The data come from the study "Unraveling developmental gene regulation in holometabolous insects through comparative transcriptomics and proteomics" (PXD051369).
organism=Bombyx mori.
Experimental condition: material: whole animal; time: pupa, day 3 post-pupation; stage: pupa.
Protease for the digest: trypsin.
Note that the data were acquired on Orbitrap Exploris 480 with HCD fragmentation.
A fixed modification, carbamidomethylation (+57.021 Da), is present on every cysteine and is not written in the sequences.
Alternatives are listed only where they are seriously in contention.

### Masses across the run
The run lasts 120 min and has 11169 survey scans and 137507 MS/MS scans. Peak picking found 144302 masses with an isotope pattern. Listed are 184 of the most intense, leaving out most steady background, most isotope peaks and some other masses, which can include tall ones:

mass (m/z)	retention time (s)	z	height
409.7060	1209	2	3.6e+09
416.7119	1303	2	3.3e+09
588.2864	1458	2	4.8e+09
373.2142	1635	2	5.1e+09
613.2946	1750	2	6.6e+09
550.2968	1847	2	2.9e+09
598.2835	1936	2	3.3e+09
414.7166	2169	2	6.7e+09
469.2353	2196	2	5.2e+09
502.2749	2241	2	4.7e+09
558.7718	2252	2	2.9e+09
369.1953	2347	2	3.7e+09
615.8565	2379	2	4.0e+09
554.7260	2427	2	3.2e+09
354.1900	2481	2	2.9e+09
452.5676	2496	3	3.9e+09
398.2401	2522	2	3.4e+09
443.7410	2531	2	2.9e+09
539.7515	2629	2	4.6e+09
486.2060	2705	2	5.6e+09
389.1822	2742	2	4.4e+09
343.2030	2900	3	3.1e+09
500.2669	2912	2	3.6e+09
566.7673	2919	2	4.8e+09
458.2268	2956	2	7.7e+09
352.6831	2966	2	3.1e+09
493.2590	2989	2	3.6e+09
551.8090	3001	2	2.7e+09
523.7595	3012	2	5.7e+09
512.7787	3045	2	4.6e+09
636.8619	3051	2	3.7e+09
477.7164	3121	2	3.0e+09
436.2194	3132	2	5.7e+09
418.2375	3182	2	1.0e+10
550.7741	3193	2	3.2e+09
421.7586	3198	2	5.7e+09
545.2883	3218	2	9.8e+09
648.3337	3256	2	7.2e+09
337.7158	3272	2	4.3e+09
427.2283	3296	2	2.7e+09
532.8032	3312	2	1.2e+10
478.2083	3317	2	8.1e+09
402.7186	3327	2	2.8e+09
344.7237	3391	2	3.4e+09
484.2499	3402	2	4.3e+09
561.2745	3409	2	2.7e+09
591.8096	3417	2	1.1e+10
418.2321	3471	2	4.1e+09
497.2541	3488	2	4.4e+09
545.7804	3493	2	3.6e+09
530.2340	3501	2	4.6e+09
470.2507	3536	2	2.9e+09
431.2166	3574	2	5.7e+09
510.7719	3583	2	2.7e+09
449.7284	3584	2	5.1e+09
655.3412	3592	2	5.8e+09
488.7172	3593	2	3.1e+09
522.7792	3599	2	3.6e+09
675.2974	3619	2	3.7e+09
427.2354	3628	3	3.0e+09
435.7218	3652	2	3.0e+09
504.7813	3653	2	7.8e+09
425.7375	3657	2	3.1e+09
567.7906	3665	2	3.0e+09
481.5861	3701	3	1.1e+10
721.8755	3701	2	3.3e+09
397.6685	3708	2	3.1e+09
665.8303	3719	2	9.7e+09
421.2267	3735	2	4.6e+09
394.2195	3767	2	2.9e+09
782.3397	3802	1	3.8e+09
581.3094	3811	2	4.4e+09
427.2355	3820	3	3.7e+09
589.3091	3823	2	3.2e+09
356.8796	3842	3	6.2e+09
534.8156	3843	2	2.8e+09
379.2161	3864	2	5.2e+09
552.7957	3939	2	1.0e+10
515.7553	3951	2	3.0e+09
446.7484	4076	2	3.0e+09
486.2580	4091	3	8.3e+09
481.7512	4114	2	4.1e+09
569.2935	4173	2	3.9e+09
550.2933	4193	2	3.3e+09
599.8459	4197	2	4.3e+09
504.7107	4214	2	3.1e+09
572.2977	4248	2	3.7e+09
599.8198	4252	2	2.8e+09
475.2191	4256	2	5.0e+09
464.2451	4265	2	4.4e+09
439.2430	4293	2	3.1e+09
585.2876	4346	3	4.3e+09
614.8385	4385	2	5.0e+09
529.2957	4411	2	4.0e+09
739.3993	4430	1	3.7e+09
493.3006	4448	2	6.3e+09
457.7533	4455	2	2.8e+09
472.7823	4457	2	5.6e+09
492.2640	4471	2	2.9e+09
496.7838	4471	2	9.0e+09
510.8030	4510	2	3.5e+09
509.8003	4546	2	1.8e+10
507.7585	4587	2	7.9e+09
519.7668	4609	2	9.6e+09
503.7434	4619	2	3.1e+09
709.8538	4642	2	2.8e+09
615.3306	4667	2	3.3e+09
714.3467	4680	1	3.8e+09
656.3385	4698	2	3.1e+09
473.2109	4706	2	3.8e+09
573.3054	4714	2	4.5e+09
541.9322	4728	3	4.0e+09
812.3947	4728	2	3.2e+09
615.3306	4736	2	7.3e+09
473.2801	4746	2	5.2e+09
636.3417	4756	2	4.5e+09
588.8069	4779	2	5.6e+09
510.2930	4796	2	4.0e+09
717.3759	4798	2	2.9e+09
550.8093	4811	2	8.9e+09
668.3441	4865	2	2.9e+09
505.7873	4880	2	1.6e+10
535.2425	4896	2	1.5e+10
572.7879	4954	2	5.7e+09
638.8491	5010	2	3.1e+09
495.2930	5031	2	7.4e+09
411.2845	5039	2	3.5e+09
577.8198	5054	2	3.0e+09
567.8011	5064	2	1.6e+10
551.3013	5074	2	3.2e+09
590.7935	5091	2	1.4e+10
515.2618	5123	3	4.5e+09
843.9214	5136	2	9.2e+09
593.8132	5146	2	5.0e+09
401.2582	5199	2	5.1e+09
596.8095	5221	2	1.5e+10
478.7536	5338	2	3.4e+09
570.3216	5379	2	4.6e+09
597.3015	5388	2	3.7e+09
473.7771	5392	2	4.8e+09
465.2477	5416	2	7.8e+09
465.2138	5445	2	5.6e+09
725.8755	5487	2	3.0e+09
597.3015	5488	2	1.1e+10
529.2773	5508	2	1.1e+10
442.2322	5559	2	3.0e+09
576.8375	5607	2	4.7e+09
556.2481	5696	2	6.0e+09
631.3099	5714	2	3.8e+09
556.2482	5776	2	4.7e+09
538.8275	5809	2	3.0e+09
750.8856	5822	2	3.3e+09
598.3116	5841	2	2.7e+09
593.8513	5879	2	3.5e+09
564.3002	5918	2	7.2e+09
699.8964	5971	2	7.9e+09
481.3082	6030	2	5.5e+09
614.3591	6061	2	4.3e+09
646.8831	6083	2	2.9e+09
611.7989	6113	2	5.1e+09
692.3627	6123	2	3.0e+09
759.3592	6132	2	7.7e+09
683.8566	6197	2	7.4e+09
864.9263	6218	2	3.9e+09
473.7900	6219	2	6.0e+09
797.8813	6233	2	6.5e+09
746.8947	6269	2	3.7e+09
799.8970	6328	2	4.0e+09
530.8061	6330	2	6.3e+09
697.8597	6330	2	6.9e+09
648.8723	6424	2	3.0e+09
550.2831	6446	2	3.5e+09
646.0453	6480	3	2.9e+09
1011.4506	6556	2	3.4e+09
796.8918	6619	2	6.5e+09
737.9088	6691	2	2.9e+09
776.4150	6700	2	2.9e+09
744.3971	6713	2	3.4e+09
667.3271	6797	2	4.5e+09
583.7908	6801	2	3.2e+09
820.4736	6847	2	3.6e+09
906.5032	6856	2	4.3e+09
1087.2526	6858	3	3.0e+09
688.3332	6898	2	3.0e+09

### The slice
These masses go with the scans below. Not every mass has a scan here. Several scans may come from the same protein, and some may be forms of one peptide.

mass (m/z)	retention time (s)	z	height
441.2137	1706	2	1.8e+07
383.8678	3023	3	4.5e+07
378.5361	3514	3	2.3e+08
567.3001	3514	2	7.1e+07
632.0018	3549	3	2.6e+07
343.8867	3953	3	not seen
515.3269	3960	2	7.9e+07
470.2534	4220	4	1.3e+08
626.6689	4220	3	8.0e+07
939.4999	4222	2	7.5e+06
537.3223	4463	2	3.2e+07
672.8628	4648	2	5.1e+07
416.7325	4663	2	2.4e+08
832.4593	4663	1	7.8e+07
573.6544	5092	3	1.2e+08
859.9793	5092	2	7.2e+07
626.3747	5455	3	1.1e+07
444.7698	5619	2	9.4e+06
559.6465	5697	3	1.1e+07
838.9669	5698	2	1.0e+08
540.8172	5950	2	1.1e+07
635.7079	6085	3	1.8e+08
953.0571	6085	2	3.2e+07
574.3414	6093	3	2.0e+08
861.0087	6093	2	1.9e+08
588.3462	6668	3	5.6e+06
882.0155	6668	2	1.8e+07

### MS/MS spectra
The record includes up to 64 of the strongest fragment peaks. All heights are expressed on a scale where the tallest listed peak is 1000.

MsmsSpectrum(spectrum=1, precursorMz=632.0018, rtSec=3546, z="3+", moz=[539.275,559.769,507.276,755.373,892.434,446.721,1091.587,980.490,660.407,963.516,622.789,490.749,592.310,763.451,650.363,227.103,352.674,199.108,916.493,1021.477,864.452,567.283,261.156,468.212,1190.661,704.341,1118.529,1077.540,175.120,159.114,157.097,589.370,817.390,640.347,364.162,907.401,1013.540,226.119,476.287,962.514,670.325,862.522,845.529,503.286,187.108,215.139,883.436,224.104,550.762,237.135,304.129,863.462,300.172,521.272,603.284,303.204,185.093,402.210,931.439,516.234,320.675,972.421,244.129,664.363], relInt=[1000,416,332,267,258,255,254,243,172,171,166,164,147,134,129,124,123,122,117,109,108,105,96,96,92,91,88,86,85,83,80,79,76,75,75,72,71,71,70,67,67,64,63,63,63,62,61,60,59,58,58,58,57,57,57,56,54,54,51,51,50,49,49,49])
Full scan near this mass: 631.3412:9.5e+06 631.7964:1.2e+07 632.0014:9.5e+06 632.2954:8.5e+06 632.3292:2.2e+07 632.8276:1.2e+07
Suggested sequence: APIRPDLVNDVHVSM(+15.99)SK
How sure: 99%
Competing matches: n/a
Identified fragments: 468.21 (y4), 567.28 (y5), 704.34 (y6), 352.67 (y6^2), 402.21 (y7^2), 863.46 (y15^2), 650.36 (b6), 763.45 (b7), 862.52 (b8), 1091.59 (b10), 1190.66 (b11), 664.36 (b12^2), 364.16 (y3-NH3), 503.29 (y5-CH4SO), 640.35 (y6-CH4SO), 320.68 (y6-CH4SO^2)

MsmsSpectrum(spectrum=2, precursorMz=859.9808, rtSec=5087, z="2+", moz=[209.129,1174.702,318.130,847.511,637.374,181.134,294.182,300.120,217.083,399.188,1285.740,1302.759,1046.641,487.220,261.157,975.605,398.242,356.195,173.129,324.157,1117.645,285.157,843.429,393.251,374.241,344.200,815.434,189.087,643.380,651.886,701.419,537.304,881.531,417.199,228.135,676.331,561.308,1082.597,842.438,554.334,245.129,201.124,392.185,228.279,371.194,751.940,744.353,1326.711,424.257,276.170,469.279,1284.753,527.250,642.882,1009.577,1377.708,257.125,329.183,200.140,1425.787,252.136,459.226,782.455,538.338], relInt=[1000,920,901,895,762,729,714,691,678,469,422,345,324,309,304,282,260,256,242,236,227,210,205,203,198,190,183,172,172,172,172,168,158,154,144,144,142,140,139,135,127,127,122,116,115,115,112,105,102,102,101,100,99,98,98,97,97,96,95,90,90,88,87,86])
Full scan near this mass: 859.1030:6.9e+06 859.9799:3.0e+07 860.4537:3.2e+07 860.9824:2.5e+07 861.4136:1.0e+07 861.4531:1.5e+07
Suggested sequence: SETVQGAAKPLPFVFK
How sure: 99%
Competing matches: n/a
Identified fragments: 294.18 (y2), 393.25 (y3), 637.37 (y5), 847.51 (y7), 975.61 (y8), 1046.64 (y9), 1174.70 (y11), 1302.76 (y12), 651.89 (y12^2), 701.42 (y13^2), 751.94 (y14^2), 217.08 (b2), 318.13 (b3), 417.20 (b4), 744.35 (b8), 1082.60 (b11), 1326.71 (b13), 1425.79 (b14), 276.17 (y2-H2O), 1285.74 (y12-NH3), 300.12 (b3-H2O), 399.19 (b4-H2O), 527.25 (b5-H2O), 189.09 (a2), 173.13 (internal TV-CO), 200.14 (internal AK), 201.12 (internal TV), 228.14 (internal VQ), 245.13 (internal PF), 257.13 (internal QGA), 285.16 (internal VQG), 329.18 (internal TVQ), 344.20 (internal PFV), 356.20 (internal VQGA), 554.33 (internal PLPFV)

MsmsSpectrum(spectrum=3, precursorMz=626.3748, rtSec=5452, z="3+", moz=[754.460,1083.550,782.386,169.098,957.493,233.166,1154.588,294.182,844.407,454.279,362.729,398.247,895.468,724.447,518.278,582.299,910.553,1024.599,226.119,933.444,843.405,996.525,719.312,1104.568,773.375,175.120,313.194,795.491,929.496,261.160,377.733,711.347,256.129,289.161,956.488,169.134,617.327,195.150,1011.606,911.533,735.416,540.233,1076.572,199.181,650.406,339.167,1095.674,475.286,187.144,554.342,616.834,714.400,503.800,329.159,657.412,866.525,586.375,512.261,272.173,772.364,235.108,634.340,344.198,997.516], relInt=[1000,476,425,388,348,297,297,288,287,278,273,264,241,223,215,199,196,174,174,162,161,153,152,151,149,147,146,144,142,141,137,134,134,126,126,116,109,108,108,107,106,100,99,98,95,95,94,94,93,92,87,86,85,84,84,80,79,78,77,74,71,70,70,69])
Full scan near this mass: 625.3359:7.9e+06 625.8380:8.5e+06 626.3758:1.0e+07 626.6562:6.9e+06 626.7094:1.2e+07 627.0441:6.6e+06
Suggested sequence: RAALAAAVAATGVPALVQAR
How sure: 99%
Competing matches: n/a
Identified fragments: 175.12 (y1), 586.38 (y5), 657.41 (y6), 754.46 (y7), 377.73 (y7^2), 910.55 (y9), 1011.61 (y10), 554.34 (b6), 313.19 (b7^2), 724.45 (b8), 362.73 (b8^2), 795.49 (b9), 398.25 (b9^2), 866.53 (b10), 1024.60 (b12), 475.29 (b11-H2O^2), 503.80 (b12-H2O^2)

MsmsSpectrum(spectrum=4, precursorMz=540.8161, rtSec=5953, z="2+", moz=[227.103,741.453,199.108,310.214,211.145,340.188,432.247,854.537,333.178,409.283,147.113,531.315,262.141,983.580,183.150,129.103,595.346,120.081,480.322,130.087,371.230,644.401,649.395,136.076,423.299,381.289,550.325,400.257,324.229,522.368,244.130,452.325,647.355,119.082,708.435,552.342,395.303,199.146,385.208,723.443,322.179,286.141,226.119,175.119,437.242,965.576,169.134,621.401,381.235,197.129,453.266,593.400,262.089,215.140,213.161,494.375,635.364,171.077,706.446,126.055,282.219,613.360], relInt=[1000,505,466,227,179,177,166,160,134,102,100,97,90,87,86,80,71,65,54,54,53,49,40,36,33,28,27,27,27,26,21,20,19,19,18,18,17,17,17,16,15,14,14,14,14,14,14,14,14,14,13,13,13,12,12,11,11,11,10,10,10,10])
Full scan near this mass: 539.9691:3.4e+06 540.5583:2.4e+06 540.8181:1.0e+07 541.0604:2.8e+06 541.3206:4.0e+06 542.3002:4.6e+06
Suggested sequence: PELPLVVADK
How sure: 90%
Competing matches: n/a
Identified fragments: 147.11 (y1), 262.14 (y2), 333.18 (y3), 432.25 (y4), 531.32 (y5), 644.40 (y6), 741.45 (y7), 371.23 (y7^2), 854.54 (y8), 983.58 (y9), 227.10 (b2), 340.19 (b3), 437.24 (b4), 550.33 (b5), 649.40 (b6), 129.10 (y1-H2O), 130.09 (y1-NH3), 244.13 (y2-H2O), 723.44 (y7-H2O), 965.58 (y9-H2O), 322.18 (b3-H2O), 199.11 (a2), 621.40 (a6), 183.15 (internal LP-CO), 199.15 (internal VV), 211.15 (internal LP), 213.16 (internal LV), 286.14 (internal VAD), 310.21 (internal PLV), 324.23 (internal LPL), 385.21 (internal VVAD), 409.28 (internal PLVV), 423.30 (internal LPLV), 480.32 (internal PLVVA), 595.35 (internal PLVVAD)

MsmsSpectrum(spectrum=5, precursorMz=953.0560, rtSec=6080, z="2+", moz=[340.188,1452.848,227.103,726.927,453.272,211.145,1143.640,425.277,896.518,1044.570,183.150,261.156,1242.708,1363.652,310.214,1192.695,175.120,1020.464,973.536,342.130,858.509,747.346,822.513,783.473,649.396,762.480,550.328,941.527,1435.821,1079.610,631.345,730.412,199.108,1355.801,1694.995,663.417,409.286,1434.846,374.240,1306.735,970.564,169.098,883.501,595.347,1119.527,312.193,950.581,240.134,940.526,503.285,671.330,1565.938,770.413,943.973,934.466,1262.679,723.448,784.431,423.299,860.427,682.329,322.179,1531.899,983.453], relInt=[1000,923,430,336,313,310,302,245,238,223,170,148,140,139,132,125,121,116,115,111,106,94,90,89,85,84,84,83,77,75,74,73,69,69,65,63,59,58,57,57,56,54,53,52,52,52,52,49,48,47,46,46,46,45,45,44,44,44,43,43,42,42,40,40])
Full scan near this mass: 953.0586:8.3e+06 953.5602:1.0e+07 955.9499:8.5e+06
Against scan 4, the neutral mass is about 824.48 Da heavier. Shifted by that mass, divided by the ion's charge: scan 4's y5 to 1355.80 (y12 here), y7 to 1565.94 (y14 here), y7^2 to 783.47 (y14^2 here).
Suggested sequence: IPELPLVVADKVQEINK
How sure: 99%
Competing matches: n/a
Identified fragments: 261.16 (y2), 374.24 (y3), 503.29 (y4), 631.35 (y5), 730.41 (y6), 858.51 (y7), 973.54 (y8), 1044.57 (y9), 1143.64 (y10), 1242.71 (y11), 1355.80 (y12), 1452.85 (y13), 726.93 (y13^2), 1565.94 (y14), 783.47 (y14^2), 1695.00 (y15), 896.52 (y16^2), 211.15 (b2), 340.19 (b3), 453.27 (b4), 550.33 (b5), 663.42 (b6), 762.48 (b7), 1531.90 (b14), 1434.85 (y13-H2O), 1435.82 (y13-NH3), 322.18 (b3-H2O), 183.15 (a2), 312.19 (a3), 425.28 (a4), 199.11 (internal PE-CO), 227.10 (internal PE), 310.21 (internal PLV), 409.29 (internal PLVV), 423.30 (internal LPLV), 595.35 (internal PLVVAD), 649.40 (internal PELPLV)

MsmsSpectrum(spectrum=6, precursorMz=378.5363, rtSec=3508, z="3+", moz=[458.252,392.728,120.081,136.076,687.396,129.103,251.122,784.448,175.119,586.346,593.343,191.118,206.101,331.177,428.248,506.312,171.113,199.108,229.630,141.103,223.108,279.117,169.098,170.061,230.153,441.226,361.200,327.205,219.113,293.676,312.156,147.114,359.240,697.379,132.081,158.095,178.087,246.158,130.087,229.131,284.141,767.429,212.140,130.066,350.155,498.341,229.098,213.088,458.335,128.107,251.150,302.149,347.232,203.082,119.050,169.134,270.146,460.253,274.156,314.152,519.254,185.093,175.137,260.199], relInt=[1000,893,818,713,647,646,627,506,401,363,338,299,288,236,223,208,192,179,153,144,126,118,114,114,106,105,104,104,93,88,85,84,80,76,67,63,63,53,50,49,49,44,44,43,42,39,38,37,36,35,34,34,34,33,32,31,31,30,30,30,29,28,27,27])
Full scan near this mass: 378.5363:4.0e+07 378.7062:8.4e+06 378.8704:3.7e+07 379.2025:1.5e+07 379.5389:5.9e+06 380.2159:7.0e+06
Suggested sequence: MFAPTKPWR
How sure: 99%
Competing matches: n/a
Identified fragments: 175.12 (y1), 361.20 (y2), 458.25 (y3), 229.63 (y3^2), 586.35 (y4), 293.68 (y4^2), 687.40 (y5), 784.45 (y6), 392.73 (y6^2), 428.25 (y7^2), 279.12 (b2), 350.16 (b3), 158.10 (y1-NH3), 441.23 (y3-NH3), 767.43 (y6-NH3), 251.12 (a2), 141.10 (internal AP-CO), 169.10 (internal AP), 171.11 (internal PT-CO), 191.12 (internal FA-CO), 199.11 (internal PT), 219.11 (internal FA), 270.15 (internal APT), 284.14 (internal PW), 327.21 (internal PTK), 120.08 (F immonium)

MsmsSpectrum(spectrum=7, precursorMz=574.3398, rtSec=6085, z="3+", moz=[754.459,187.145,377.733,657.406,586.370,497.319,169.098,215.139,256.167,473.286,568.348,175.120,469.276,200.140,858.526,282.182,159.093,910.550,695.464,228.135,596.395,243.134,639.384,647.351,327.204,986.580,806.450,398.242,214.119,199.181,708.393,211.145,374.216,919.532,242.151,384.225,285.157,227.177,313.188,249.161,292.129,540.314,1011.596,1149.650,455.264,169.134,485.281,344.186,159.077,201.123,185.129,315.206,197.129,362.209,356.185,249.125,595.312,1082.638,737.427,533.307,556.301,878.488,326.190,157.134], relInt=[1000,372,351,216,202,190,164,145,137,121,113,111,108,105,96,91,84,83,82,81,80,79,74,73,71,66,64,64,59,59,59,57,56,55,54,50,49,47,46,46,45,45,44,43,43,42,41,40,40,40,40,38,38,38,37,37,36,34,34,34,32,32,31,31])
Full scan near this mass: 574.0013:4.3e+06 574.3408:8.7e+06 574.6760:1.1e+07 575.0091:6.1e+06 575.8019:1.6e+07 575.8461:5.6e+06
Relative to scan 3, this peptide measures about 156.11 Da lighter. Shared peaks include that scan's y1, y5, y6, y7, y7^2, y9 and y10. Moved by the same mass: scan 3's b6 to 398.24 (b5 here), b8 to 568.35 (b7 here), b9 to 639.38 (b8 here).
Suggested sequence: AALAAAVAATGVPALVQAR
How sure: 99%
Competing matches: n/a
Identified fragments: 175.12 (y1), 374.22 (y3), 473.29 (y4), 586.37 (y5), 657.41 (y6), 754.46 (y7), 377.73 (y7^2), 910.55 (y9), 1011.60 (y10), 1082.64 (y11), 256.17 (b3), 327.20 (b4), 398.24 (b5), 469.28 (b6), 568.35 (b7), 639.38 (b8), 737.43 (y7-NH3), 533.31 (y11-NH3^2), 157.13 (internal AL-CO), 159.08 (internal TG), 169.10 (internal PA), 169.13 (internal VP-CO), 185.13 (internal AL), 197.13 (internal VP), 200.14 (internal VQ-CO), 214.12 (internal AAA), 228.14 (internal VQ), 242.15 (internal AAV), 282.18 (internal PAL), 313.19 (internal AAAV)
Apparently also in the isolation window: TLELLYQYVVPKPR (3+), giving 215.14 (b2), 497.32 (y4), 695.46 (y6), 858.53 (y7), 986.58 (y8), 1149.65 (y9)

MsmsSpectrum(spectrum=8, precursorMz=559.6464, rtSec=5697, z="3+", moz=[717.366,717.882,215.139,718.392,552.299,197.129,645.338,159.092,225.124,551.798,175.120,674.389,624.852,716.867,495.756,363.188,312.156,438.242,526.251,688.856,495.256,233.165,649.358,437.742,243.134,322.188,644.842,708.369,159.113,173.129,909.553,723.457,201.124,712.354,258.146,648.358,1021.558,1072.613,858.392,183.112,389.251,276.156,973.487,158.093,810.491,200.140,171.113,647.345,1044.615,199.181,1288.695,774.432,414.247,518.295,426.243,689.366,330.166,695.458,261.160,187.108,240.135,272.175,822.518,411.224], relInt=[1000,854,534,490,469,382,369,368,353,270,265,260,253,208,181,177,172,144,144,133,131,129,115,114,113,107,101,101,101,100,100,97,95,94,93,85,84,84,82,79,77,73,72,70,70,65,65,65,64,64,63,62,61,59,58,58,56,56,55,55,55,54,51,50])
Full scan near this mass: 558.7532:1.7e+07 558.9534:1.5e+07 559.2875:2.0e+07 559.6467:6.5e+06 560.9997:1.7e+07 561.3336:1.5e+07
Suggested sequence: (+42.01)-SLSVARPLVSVYSEK
How sure: 99%
Competing matches: n/a
Identified fragments: 276.16 (y2), 363.19 (y3), 526.25 (y4), 712.35 (y6), 1021.56 (y9), 624.85 (y11^2), 674.39 (y12^2), 243.13 (b2), 330.17 (b3), 258.15 (y2-H2O), 225.12 (b2-H2O), 312.16 (b3-H2O), 411.22 (b4-H2O), 518.30 (b10-NH3^2), 649.36 (b12-NH3^2), 215.14 (a2), 414.25 (internal SVAR)

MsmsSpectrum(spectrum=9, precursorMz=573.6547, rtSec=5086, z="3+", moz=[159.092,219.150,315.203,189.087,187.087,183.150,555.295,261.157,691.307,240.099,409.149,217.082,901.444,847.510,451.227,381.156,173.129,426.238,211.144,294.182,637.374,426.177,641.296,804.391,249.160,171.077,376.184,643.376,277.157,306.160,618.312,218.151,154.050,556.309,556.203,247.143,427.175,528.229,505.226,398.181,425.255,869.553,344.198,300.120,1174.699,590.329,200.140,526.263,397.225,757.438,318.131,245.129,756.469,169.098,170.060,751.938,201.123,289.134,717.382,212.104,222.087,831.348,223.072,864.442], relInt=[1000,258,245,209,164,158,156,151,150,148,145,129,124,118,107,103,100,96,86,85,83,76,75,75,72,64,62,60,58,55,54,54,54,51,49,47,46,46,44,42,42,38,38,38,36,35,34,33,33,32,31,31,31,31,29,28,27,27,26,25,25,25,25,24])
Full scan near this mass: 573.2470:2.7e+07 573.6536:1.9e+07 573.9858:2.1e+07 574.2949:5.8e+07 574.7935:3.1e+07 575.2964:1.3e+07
Same neutral mass as scan 2, at another charge and at about the same time. Recurring here: that scan's b2, b3, y2, y5, y7, y11 and y14^2.
Suggested sequence: SETVQGAAKPLPFVFK
How sure: 90%
Competing matches: n/a
Identified fragments: 294.18 (y2), 637.37 (y5), 847.51 (y7), 1174.70 (y11), 751.94 (y14^2), 217.08 (b2), 318.13 (b3), 590.33 (b12^2), 277.16 (y2-NH3), 643.38 (y12-NH3^2), 300.12 (b3-H2O), 528.23 (b5-NH3), 189.09 (a2)

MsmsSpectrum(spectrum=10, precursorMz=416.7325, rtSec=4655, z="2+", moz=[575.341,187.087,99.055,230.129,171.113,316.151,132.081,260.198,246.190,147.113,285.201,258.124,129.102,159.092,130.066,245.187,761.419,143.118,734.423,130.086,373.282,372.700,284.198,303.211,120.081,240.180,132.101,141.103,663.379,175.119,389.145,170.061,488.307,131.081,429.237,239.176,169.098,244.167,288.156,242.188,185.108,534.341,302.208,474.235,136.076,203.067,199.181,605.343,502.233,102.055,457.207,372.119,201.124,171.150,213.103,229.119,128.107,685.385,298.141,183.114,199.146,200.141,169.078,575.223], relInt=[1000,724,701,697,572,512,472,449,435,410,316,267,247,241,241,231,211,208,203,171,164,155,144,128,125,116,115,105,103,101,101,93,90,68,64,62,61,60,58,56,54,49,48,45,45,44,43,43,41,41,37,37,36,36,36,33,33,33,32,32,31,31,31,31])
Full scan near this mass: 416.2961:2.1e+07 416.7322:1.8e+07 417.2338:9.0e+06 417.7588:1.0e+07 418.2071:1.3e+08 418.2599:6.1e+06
Suggested sequence: AWSDILK
How sure: 99%
Competing matches: n/a
Identified fragments: 147.11 (y1), 260.20 (y2), 373.28 (y3), 488.31 (y4), 575.34 (y5), 761.42 (y6), 258.12 (b2), 129.10 (y1-H2O), 130.09 (y1-NH3), 242.19 (y2-H2O), 372.70 (y6-NH3^2), 230.13 (a2), 298.14 (internal SDI-H2O), 316.15 (internal SDI), 389.15 (internal WSD), 429.24 (internal SDIL), 502.23 (internal WSDI), 159.09 (W immonium)

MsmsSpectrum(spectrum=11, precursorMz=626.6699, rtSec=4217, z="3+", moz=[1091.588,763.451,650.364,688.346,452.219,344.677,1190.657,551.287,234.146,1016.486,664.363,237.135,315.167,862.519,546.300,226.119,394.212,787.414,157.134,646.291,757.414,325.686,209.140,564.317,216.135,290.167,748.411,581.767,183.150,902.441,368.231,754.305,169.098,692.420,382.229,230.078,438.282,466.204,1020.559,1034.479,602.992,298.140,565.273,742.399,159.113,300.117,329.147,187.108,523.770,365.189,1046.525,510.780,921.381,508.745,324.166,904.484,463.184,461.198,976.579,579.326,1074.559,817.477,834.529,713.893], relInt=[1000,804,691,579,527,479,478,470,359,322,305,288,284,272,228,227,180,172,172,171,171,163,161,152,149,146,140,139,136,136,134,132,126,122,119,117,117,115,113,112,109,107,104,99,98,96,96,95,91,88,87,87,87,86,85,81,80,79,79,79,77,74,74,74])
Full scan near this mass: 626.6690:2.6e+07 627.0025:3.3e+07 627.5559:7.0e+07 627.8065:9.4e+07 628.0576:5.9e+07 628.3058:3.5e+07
Compared with scan 1, this peptide measures about 16.00 Da lighter. Shared peaks include that scan's b6, b7, b8, b10, b11 and b12^2. Shifted by that mass, divided by the ion's charge: scan 1's y4 to 452.22, y5 to 551.29, y6 to 688.35, y6^2 to 344.68, y7^2 to 394.21.
Suggested sequence: APIRPDLVNDVHVSMSK
How sure: 99%
Competing matches: n/a
Identified fragments: 234.15 (y2), 365.19 (y3), 452.22 (y4), 551.29 (y5), 688.35 (y6), 344.68 (y6^2), 787.41 (y7), 394.21 (y7^2), 902.44 (y8), 1016.49 (y9), 508.75 (y9^2), 602.99 (y16^3), 169.10 (b2), 438.28 (b4), 650.36 (b6), 325.69 (b6^2), 763.45 (b7), 382.23 (b7^2), 862.52 (b8), 1091.59 (b10), 546.30 (b10^2), 1190.66 (b11), 664.36 (b12^2), 713.89 (b13^2), 757.41 (b14^2), 216.14 (y2-H2O), 1074.56 (b10-NH3), 748.41 (b14-H2O^2), 159.11 (internal VS-CO), 187.11 (internal VS), 209.14 (internal VH-CO), 230.08 (internal ND), 237.14 (internal VH), 324.17 (internal HVS), 329.15 (internal VND), 466.20 (internal NDVH), 579.33 (internal PIRPD)

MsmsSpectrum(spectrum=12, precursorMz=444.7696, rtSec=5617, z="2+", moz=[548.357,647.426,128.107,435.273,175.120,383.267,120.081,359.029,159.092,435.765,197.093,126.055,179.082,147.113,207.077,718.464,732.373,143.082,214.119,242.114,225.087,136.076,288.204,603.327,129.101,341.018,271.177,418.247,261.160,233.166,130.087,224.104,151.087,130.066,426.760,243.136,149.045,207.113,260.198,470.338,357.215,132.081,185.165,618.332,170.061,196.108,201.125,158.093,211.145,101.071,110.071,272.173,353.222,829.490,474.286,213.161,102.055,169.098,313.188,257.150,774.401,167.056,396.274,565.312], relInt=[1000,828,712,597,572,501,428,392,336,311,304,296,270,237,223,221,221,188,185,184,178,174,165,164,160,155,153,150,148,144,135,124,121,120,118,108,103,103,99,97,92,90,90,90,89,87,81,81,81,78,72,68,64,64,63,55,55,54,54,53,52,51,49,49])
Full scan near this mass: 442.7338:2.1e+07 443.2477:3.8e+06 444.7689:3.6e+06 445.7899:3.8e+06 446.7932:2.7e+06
Suggested sequence: (+42.01)-QAVIFLR
How sure: 85%
Competing matches: n/a
Identified fragments: 175.12 (y1), 288.20 (y2), 435.27 (y3), 548.36 (y4), 647.43 (y5), 718.46 (y6), 242.11 (b2), 158.09 (y1-NH3), 271.18 (y2-NH3), 418.25 (y3-NH3), 224.10 (b2-H2O), 225.09 (b2-NH3), 143.08 (a1), 214.12 (a2), 313.19 (a3), 435.77 (p-H2O^2), 185.17 (internal VI-CO), 213.16 (internal VI), 233.17 (internal IF-CO), 261.16 (internal IF), 101.07 (Q immonium), 120.08 (F immonium)

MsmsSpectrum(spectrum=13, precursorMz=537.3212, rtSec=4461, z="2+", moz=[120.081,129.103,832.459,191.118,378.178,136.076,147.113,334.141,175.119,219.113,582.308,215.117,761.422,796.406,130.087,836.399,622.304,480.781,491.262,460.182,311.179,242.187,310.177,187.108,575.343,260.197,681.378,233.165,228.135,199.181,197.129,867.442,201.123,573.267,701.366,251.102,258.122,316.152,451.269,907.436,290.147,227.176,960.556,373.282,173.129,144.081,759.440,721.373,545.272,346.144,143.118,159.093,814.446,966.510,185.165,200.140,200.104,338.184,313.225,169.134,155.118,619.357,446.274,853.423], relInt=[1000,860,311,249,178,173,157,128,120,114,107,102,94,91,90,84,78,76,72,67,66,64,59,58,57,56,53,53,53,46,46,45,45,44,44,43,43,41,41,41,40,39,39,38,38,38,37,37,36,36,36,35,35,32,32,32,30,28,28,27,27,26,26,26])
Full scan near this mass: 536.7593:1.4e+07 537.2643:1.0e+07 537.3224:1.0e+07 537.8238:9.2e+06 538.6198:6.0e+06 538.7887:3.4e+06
Compared with scan 10, the neutral mass is about 241.18 Da heavier. Shared peaks include that scan's y1, y2, y3, y5 and y6.
Suggested sequence: LKAWSDILK
How sure: 99%
Competing matches: n/a
Identified fragments: 147.11 (y1), 260.20 (y2), 373.28 (y3), 575.34 (y5), 761.42 (y6), 832.46 (y7), 960.56 (y8), 480.78 (y8^2), 242.19 (b2), 313.23 (b3), 701.37 (b6), 814.45 (b7), 129.10 (y1-H2O), 130.09 (y1-NH3), 159.09 (W immonium)

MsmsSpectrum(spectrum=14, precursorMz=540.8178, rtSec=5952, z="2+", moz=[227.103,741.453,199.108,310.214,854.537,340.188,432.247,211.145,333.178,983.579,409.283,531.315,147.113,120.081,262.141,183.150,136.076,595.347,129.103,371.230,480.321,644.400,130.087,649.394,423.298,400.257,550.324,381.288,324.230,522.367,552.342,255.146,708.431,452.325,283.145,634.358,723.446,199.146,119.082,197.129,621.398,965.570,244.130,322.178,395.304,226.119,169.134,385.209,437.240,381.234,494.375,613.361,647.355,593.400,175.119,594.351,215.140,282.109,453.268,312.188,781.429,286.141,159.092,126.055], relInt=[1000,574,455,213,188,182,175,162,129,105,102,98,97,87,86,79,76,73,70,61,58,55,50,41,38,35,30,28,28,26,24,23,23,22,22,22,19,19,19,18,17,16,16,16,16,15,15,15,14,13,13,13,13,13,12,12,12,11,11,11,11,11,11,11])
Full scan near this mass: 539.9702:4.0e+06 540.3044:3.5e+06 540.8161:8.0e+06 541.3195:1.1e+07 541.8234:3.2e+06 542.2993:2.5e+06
The same precursor as scan 4 and at about the same time. Recurring here: that scan's y3, y4, y5, y6, y7, y7^2, y8 and y9.
Suggested sequence: PELPLVVADK
How sure: 99%
Competing matches: n/a
Identified fragments: 147.11 (y1), 262.14 (y2), 333.18 (y3), 432.25 (y4), 531.32 (y5), 644.40 (y6), 741.45 (y7), 371.23 (y7^2), 854.54 (y8), 983.58 (y9), 227.10 (b2), 340.19 (b3), 437.24 (b4), 550.32 (b5), 649.39 (b6), 129.10 (y1-H2O), 130.09 (y1-NH3), 244.13 (y2-H2O), 723.45 (y7-H2O), 965.57 (y9-H2O), 322.18 (b3-H2O), 199.11 (a2), 621.40 (a6), 183.15 (internal LP-CO), 199.15 (internal VV), 211.15 (internal LP), 286.14 (internal VAD), 310.21 (internal PLV), 324.23 (internal LPL), 385.21 (internal VVAD), 409.28 (internal PLVV), 423.30 (internal LPLV), 480.32 (internal PLVVA), 595.35 (internal PLVVAD)

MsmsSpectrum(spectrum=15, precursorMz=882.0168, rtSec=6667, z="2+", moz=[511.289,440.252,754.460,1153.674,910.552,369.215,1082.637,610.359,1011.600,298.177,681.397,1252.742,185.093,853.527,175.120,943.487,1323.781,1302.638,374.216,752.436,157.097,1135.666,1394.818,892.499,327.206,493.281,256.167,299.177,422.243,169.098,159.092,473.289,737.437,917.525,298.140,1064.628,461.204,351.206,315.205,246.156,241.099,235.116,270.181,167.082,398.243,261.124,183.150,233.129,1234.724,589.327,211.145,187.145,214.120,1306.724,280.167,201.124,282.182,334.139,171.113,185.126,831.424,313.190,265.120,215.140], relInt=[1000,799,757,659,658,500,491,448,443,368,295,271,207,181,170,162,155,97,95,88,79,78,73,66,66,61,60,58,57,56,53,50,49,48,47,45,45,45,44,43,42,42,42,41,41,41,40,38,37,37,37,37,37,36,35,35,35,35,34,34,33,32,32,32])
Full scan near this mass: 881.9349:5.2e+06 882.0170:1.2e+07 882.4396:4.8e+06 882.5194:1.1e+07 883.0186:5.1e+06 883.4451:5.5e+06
Compared with scan 7, this peptide measures about 42.02 Da heavier. Recurring here: scan 7's y1, y3, y4, y7, y9, y10 and y11. Shifted by that mass: scan 7's b5 to 440.25, b6 to 511.29, b7 to 610.36, b8 to 681.40.
Suggested sequence: (+42.01)-AALAAAVAATGVPALVQAR
How sure: 85%
Competing matches: n/a
Identified fragments: 175.12 (y1), 246.16 (y2), 374.22 (y3), 473.29 (y4), 754.46 (y7), 853.53 (y8), 910.55 (y9), 1011.60 (y10), 1082.64 (y11), 1153.67 (y12), 1252.74 (y13), 1323.78 (y14), 1394.82 (y15), 185.09 (b2), 298.18 (b3), 369.22 (b4), 440.25 (b5), 511.29 (b6), 610.36 (b7), 681.40 (b8), 752.44 (b9), 737.44 (y7-NH3), 1064.63 (y11-H2O), 1135.67 (y12-H2O), 1234.72 (y13-H2O), 167.08 (b2-H2O), 280.17 (b3-H2O), 351.21 (b4-H2O), 422.24 (b5-H2O), 493.28 (b6-H2O), 892.50 (b11-H2O), 157.10 (a2), 270.18 (a3), 169.10 (internal PA), 171.11 (internal AV), 214.12 (internal AAA), 256.17 (internal ALA), 282.18 (internal PAL), 313.19 (internal AAAV), 327.21 (internal ALAA)

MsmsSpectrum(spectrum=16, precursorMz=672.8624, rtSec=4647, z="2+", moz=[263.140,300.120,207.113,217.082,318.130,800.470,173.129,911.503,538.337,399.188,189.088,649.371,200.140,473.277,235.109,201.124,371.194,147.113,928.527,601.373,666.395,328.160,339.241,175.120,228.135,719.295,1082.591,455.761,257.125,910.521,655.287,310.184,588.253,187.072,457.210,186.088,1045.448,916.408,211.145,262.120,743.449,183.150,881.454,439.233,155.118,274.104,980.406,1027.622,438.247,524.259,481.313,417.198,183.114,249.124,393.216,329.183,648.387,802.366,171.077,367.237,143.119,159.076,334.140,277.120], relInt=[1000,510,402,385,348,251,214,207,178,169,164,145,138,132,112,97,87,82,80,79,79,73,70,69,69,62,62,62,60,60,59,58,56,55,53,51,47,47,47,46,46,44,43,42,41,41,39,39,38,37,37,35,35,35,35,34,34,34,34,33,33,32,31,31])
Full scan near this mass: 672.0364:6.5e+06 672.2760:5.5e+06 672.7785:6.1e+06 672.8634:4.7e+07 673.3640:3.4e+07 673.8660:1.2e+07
Relative to scan 9, this peptide measures about 374.23 Da lighter. The peaks in common include scan 9's b2 and b3. Shifted by that mass: that scan's y5 to 263.14 (y2 here), y7 to 473.28 (y4 here), y11 to 800.47 (y8 here).
Suggested sequence: SETVQGAAKPLPF
How sure: 99%
Competing matches: n/a
Identified fragments: 263.14 (y2), 473.28 (y4), 601.37 (y5), 743.45 (y7), 800.47 (y8), 928.53 (y9), 217.08 (b2), 318.13 (b3), 417.20 (b4), 1082.59 (b11), 911.50 (y9-NH3), 300.12 (b3-H2O), 399.19 (b4-H2O), 189.09 (a2), 173.13 (internal TV-CO), 183.11 (internal TV-H2O), 183.15 (internal PL-CO), 186.09 (internal QG), 200.14 (internal AK), 201.12 (internal TV), 211.15 (internal PL), 228.14 (internal VQ), 257.13 (internal QGA), 328.16 (internal QGAA), 329.18 (internal TVQ), 339.24 (internal KPL)

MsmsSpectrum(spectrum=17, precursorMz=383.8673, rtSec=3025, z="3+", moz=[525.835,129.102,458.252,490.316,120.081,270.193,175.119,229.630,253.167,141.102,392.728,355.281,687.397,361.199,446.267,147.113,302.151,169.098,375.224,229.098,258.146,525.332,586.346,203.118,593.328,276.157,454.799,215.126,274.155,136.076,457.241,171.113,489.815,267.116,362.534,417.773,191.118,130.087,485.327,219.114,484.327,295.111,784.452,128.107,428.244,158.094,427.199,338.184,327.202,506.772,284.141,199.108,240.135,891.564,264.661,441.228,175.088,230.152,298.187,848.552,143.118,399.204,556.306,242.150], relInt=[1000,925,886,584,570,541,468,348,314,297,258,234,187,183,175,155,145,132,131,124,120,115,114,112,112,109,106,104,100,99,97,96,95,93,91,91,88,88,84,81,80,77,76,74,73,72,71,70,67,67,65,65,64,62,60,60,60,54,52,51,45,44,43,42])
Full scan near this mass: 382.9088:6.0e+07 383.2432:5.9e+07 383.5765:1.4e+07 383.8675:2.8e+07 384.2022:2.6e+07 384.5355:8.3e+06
Compared with scan 6, the neutral mass is about 15.99 Da heavier. The peaks in common include scan 6's y2, y3, y3^2, y4, y5, y6, y6^2 and y7^2. Moved by the same mass: scan 6's b2 to 295.11.
Suggested sequence: M(+15.99)FAPTKPWR
How sure: 99%
Competing matches: n/a
Identified fragments: 175.12 (y1), 361.20 (y2), 458.25 (y3), 229.63 (y3^2), 586.35 (y4), 687.40 (y5), 784.45 (y6), 392.73 (y6^2), 428.24 (y7^2), 295.11 (b2), 158.09 (y1-NH3), 441.23 (y3-NH3), 302.15 (b3-CH4SO), 399.20 (b4-CH4SO), 267.12 (a2), 362.53 (p-CH4SO^3), 327.20 (internal PTK), 120.08 (F immonium)

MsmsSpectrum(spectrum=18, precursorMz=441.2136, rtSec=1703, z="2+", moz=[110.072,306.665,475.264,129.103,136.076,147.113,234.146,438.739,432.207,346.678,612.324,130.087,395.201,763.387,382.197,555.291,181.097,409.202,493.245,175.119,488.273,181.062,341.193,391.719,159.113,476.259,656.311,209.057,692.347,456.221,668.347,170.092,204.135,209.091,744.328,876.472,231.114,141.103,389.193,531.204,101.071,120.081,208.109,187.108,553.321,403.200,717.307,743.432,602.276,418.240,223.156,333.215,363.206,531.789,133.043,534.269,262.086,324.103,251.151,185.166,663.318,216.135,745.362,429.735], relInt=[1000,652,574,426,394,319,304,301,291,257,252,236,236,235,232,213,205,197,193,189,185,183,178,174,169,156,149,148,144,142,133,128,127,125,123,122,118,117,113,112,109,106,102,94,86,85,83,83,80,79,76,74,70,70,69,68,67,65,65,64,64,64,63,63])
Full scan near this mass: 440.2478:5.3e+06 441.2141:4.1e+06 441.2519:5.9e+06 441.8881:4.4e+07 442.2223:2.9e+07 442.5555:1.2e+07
Suggested sequence: QPYCVSK
How sure: 98%
Competing matches: n/a
Identified fragments: 147.11 (y1), 234.15 (y2), 333.22 (y3), 493.25 (y4), 656.31 (y5), 129.10 (y1-H2O), 130.09 (y1-NH3), 216.14 (y2-H2O), 208.11 (b2-H2O), 209.09 (b2-NH3), 531.20 (b4-H2O), 717.31 (b6-H2O), 101.07 (a1), 432.21 (p-H2O^2), 133.04 (C(cam) immonium), 136.08 (Y immonium)

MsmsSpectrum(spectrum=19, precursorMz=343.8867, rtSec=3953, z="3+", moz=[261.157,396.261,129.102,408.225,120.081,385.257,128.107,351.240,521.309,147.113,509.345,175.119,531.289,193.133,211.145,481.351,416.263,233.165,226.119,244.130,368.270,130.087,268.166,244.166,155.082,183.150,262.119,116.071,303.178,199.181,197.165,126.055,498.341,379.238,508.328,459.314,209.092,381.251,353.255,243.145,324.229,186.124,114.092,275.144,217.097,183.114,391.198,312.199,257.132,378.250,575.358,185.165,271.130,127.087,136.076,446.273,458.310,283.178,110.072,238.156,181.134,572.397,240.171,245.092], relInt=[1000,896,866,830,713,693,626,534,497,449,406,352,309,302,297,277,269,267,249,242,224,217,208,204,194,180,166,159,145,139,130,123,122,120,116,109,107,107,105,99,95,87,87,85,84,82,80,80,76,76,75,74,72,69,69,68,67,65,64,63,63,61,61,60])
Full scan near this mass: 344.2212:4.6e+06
Suggested sequence: KGPLIIFNK
How sure: 99%
Competing matches: n/a
Identified fragments: 147.11 (y1), 261.16 (y2), 408.23 (y3), 521.31 (y4), 186.12 (b2), 283.18 (b3), 396.26 (b4), 509.35 (b5), 385.26 (b7^2), 129.10 (y1-H2O), 130.09 (y1-NH3), 243.15 (y2-H2O), 244.13 (y2-NH3), 391.20 (y3-NH3), 378.25 (b4-H2O), 379.24 (b4-NH3), 481.35 (a5), 127.09 (internal GP-CO), 155.08 (internal GP), 183.15 (internal PL-CO), 211.15 (internal PL), 262.12 (internal FN), 268.17 (internal GPL), 324.23 (internal PLI), 381.25 (internal GPLI), 120.08 (F immonium)

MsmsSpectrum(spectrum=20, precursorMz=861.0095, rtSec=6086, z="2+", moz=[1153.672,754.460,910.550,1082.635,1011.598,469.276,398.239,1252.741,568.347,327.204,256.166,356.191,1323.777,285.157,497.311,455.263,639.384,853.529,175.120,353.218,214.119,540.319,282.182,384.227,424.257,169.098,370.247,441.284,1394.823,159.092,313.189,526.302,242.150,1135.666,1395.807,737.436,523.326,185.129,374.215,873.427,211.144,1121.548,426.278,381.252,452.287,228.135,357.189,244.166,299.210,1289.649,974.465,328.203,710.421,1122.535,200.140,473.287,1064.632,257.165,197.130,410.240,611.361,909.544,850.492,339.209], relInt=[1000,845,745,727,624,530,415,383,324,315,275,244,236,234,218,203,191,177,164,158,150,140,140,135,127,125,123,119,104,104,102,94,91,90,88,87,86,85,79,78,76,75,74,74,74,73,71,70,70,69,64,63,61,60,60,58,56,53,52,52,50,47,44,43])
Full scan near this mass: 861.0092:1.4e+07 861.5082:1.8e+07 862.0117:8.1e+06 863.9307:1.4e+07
The same neutral mass as scan 7, at another charge and at about the same time. Recurring here: scan 7's b8, y1, y3, y4, y7, y9, y10 and y11.
Suggested sequence: AALAAAVAATGVPALVQAR
How sure: 99%
Competing matches: n/a
Identified fragments: 175.12 (y1), 374.22 (y3), 473.29 (y4), 754.46 (y7), 853.53 (y8), 910.55 (y9), 1011.60 (y10), 1082.64 (y11), 1153.67 (y12), 1252.74 (y13), 1323.78 (y14), 1394.82 (y15), 256.17 (b3), 327.20 (b4), 398.24 (b5), 469.28 (b6), 568.35 (b7), 639.38 (b8), 710.42 (b9), 357.19 (y3-NH3), 737.44 (y7-NH3), 1064.63 (y11-H2O), 299.21 (a4), 370.25 (a5), 441.28 (a6), 169.10 (internal PA), 185.13 (internal AL), 197.13 (internal VP), 200.14 (internal VQ-CO), 214.12 (internal AAA), 228.14 (internal VQ), 242.15 (internal AAV), 282.18 (internal PAL), 313.19 (internal AAAV), 381.25 (internal VPAL)

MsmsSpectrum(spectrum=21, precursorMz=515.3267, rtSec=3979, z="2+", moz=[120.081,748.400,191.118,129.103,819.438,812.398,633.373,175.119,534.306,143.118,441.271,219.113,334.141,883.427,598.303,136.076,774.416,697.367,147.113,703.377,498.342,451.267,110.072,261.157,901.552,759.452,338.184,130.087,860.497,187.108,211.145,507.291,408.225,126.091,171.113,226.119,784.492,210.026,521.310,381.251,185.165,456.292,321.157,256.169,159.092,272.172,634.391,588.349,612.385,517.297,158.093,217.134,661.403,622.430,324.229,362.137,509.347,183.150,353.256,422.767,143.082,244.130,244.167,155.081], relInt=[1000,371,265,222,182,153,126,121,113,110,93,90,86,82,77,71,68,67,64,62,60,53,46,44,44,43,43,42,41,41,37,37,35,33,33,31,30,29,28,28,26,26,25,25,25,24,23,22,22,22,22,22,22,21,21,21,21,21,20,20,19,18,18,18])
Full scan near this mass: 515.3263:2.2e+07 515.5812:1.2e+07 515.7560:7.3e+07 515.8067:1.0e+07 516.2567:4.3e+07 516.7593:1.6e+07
The same neutral mass as scan 19, at another charge and at about the same time. The peaks in common include that scan's b5, y1, y2, y3 and y4.
Suggested sequence: KGPLIIFNK
How sure: 99%
Competing matches: n/a
Identified fragments: 147.11 (y1), 261.16 (y2), 408.23 (y3), 521.31 (y4), 634.39 (y5), 422.77 (y7^2), 901.55 (y8), 509.35 (b5), 622.43 (b6), 129.10 (y1-H2O), 130.09 (y1-NH3), 244.13 (y2-NH3), 324.23 (internal PLI), 381.25 (internal GPLI), 120.08 (F immonium)
Apparently also in the isolation window: FADVM(+15.99)IYR (2+), giving 175.12 (y1), 219.11 (b2), 334.14 (b3), 338.18 (y2), 451.27 (y3), 598.30 (y4), 697.37 (y5), 812.40 (y6)

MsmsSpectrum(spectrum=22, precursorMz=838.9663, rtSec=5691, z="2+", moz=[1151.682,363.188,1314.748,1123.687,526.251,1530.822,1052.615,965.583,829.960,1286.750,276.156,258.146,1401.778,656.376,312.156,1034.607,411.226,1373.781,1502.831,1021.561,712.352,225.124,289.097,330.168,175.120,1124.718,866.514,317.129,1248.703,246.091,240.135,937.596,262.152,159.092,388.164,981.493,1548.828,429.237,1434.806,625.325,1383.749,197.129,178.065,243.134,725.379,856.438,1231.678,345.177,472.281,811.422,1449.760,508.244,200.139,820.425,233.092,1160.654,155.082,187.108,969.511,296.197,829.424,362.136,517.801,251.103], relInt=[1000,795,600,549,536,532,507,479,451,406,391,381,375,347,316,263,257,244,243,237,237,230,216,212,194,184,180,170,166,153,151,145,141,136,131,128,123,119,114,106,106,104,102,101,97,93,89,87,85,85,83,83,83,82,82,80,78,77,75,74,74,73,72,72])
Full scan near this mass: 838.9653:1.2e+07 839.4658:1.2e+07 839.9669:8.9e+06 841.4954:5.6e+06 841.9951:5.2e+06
The same neutral mass as scan 8, at another charge and at about the same time. Shared peaks include scan 8's b2, b3, y2, y3, y4, y6 and y9.
Suggested sequence: (+42.01)-SLSVARPLVSVYSEK
How sure: 99%
Competing matches: n/a
Identified fragments: 276.16 (y2), 363.19 (y3), 526.25 (y4), 625.33 (y5), 712.35 (y6), 811.42 (y7), 1021.56 (y9), 1248.70 (y11), 1434.81 (y13), 243.13 (b2), 330.17 (b3), 429.24 (b4), 656.38 (b6), 866.51 (b8), 965.58 (b9), 1052.62 (b10), 1151.68 (b11), 1314.75 (b12), 1401.78 (b13), 1530.82 (b14), 258.15 (y2-H2O), 345.18 (y3-H2O), 508.24 (y4-H2O), 1231.68 (y11-NH3), 225.12 (b2-H2O), 312.16 (b3-H2O), 411.23 (b4-H2O), 1034.61 (b10-H2O), 517.80 (b10-H2O^2), 1123.69 (a11), 1286.75 (a12), 1373.78 (a13), 1502.83 (a14), 829.96 (p-H2O^2), 187.11 (internal SV), 233.09 (internal YS-H2O), 251.10 (internal YS)

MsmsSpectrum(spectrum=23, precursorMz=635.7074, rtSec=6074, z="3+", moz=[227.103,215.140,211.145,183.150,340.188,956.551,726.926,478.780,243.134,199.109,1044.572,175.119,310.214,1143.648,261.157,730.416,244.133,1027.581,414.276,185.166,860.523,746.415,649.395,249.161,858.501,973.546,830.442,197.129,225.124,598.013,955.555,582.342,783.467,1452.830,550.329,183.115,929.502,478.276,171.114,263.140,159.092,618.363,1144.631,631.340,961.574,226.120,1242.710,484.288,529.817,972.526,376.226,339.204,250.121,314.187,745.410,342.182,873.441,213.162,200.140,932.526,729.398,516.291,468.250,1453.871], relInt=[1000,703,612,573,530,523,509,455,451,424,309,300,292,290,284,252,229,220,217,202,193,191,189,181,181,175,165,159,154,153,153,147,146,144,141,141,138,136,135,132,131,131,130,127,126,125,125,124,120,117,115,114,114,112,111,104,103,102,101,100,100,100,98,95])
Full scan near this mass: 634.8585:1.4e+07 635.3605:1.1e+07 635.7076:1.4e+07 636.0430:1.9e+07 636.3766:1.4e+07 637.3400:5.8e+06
The same neutral mass as scan 5, at another charge and at about the same time. Recurring here: that scan's y7, y8, y9, y10, y11, y13, y13^2 and y14^2.
Suggested sequence: IPELPLVVADKVQEINK
How sure: 99%
Competing matches: n/a
Identified fragments: 261.16 (y2), 631.34 (y5), 730.42 (y6), 858.50 (y7), 973.55 (y8), 1044.57 (y9), 1143.65 (y10), 1242.71 (y11), 1452.83 (y13), 726.93 (y13^2), 783.47 (y14^2), 598.01 (y16^3), 211.15 (b2), 340.19 (b3), 550.33 (b5), 244.13 (y2-NH3), 183.15 (a2), 310.21 (internal PLV), 649.40 (internal PELPLV)

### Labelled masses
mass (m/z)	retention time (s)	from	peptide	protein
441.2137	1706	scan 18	QPYCVSK	Large ribosomal subunit protein uL4 C-terminal domain-containing protein (A0A8R2C6L3)
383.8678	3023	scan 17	M(+15.99)FAPTKPWR	Large ribosomal subunit protein uL4 C-terminal domain-containing protein (A0A8R2C6L3)
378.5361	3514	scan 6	MFAPTKPWR	Large ribosomal subunit protein uL4 C-terminal domain-containing protein (A0A8R2C6L3)
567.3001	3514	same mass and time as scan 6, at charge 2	MFAPTKPWR	Large ribosomal subunit protein uL4 C-terminal domain-containing protein (A0A8R2C6L3)
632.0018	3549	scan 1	APIRPDLVNDVHVSM(+15.99)SK	Large ribosomal subunit protein uL4 C-terminal domain-containing protein (A0A8R2C6L3)
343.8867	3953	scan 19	KGPLIIFNK	Large ribosomal subunit protein uL4 C-terminal domain-containing protein (A0A8R2C6L3)
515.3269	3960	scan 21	KGPLIIFNK	Large ribosomal subunit protein uL4 C-terminal domain-containing protein (A0A8R2C6L3)
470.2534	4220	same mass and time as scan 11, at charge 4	APIRPDLVNDVHVSMSK	Large ribosomal subunit protein uL4 C-terminal domain-containing protein (A0A8R2C6L3)
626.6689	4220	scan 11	APIRPDLVNDVHVSMSK	Large ribosomal subunit protein uL4 C-terminal domain-containing protein (A0A8R2C6L3)
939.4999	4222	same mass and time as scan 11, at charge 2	APIRPDLVNDVHVSMSK	Large ribosomal subunit protein uL4 C-terminal domain-containing protein (A0A8R2C6L3)
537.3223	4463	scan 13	LKAWSDILK	Large ribosomal subunit protein uL4 C-terminal domain-containing protein (A0A8R2C6L3)
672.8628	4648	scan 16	SETVQGAAKPLPF	Large ribosomal subunit protein uL4 C-terminal domain-containing protein (A0A8R2C6L3)
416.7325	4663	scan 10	AWSDILK	Large ribosomal subunit protein uL4 C-terminal domain-containing protein (A0A8R2C6L3)
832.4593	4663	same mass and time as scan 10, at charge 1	AWSDILK	Large ribosomal subunit protein uL4 C-terminal domain-containing protein (A0A8R2C6L3)
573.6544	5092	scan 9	SETVQGAAKPLPFVFK	Large ribosomal subunit protein uL4 C-terminal domain-containing protein (A0A8R2C6L3)
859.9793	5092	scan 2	SETVQGAAKPLPFVFK	Large ribosomal subunit protein uL4 C-terminal domain-containing protein (A0A8R2C6L3)
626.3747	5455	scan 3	RAALAAAVAATGVPALVQAR	Large ribosomal subunit protein uL4 C-terminal domain-containing protein (A0A8R2C6L3)
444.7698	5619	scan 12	(+42.01)-QAVIFLR	Large ribosomal subunit protein uL4 C-terminal domain-containing protein (A0A8R2C6L3)
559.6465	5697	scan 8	(+42.01)-SLSVARPLVSVYSEK	Large ribosomal subunit protein uL4 C-terminal domain-containing protein (A0A8R2C6L3)
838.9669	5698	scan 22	(+42.01)-SLSVARPLVSVYSEK	Large ribosomal subunit protein uL4 C-terminal domain-containing protein (A0A8R2C6L3)
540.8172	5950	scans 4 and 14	PELPLVVADK	Large ribosomal subunit protein uL4 C-terminal domain-containing protein (A0A8R2C6L3)
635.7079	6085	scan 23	IPELPLVVADKVQEINK	Large ribosomal subunit protein uL4 C-terminal domain-containing protein (A0A8R2C6L3)
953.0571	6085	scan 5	IPELPLVVADKVQEINK	Large ribosomal subunit protein uL4 C-terminal domain-containing protein (A0A8R2C6L3)
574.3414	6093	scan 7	AALAAAVAATGVPALVQAR	Large ribosomal subunit protein uL4 C-terminal domain-containing protein (A0A8R2C6L3)
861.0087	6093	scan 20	AALAAAVAATGVPALVQAR	Large ribosomal subunit protein uL4 C-terminal domain-containing protein (A0A8R2C6L3)
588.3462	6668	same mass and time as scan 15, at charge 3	(+42.01)-AALAAAVAATGVPALVQAR	Large ribosomal subunit protein uL4 C-terminal domain-containing protein (A0A8R2C6L3)
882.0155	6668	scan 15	(+42.01)-AALAAAVAATGVPALVQAR	Large ribosomal subunit protein uL4 C-terminal domain-containing protein (A0A8R2C6L3)

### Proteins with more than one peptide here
- Scans 1, 2, 3, 4, 5, 6, 7, 8, 9, 10, 11, 12, 13, 14, 15, 16, 17, 18, 19, 20, 21, 22 and 23: 14 peptides of Large ribosomal subunit protein uL4 C-terminal domain-containing protein (692659, A0A8R2C6L3). These scans cover residues 2-49, 53-59, 104-112, 124-143, 150-166, 169-175, 177-185 and 208-216 of its 434 residues.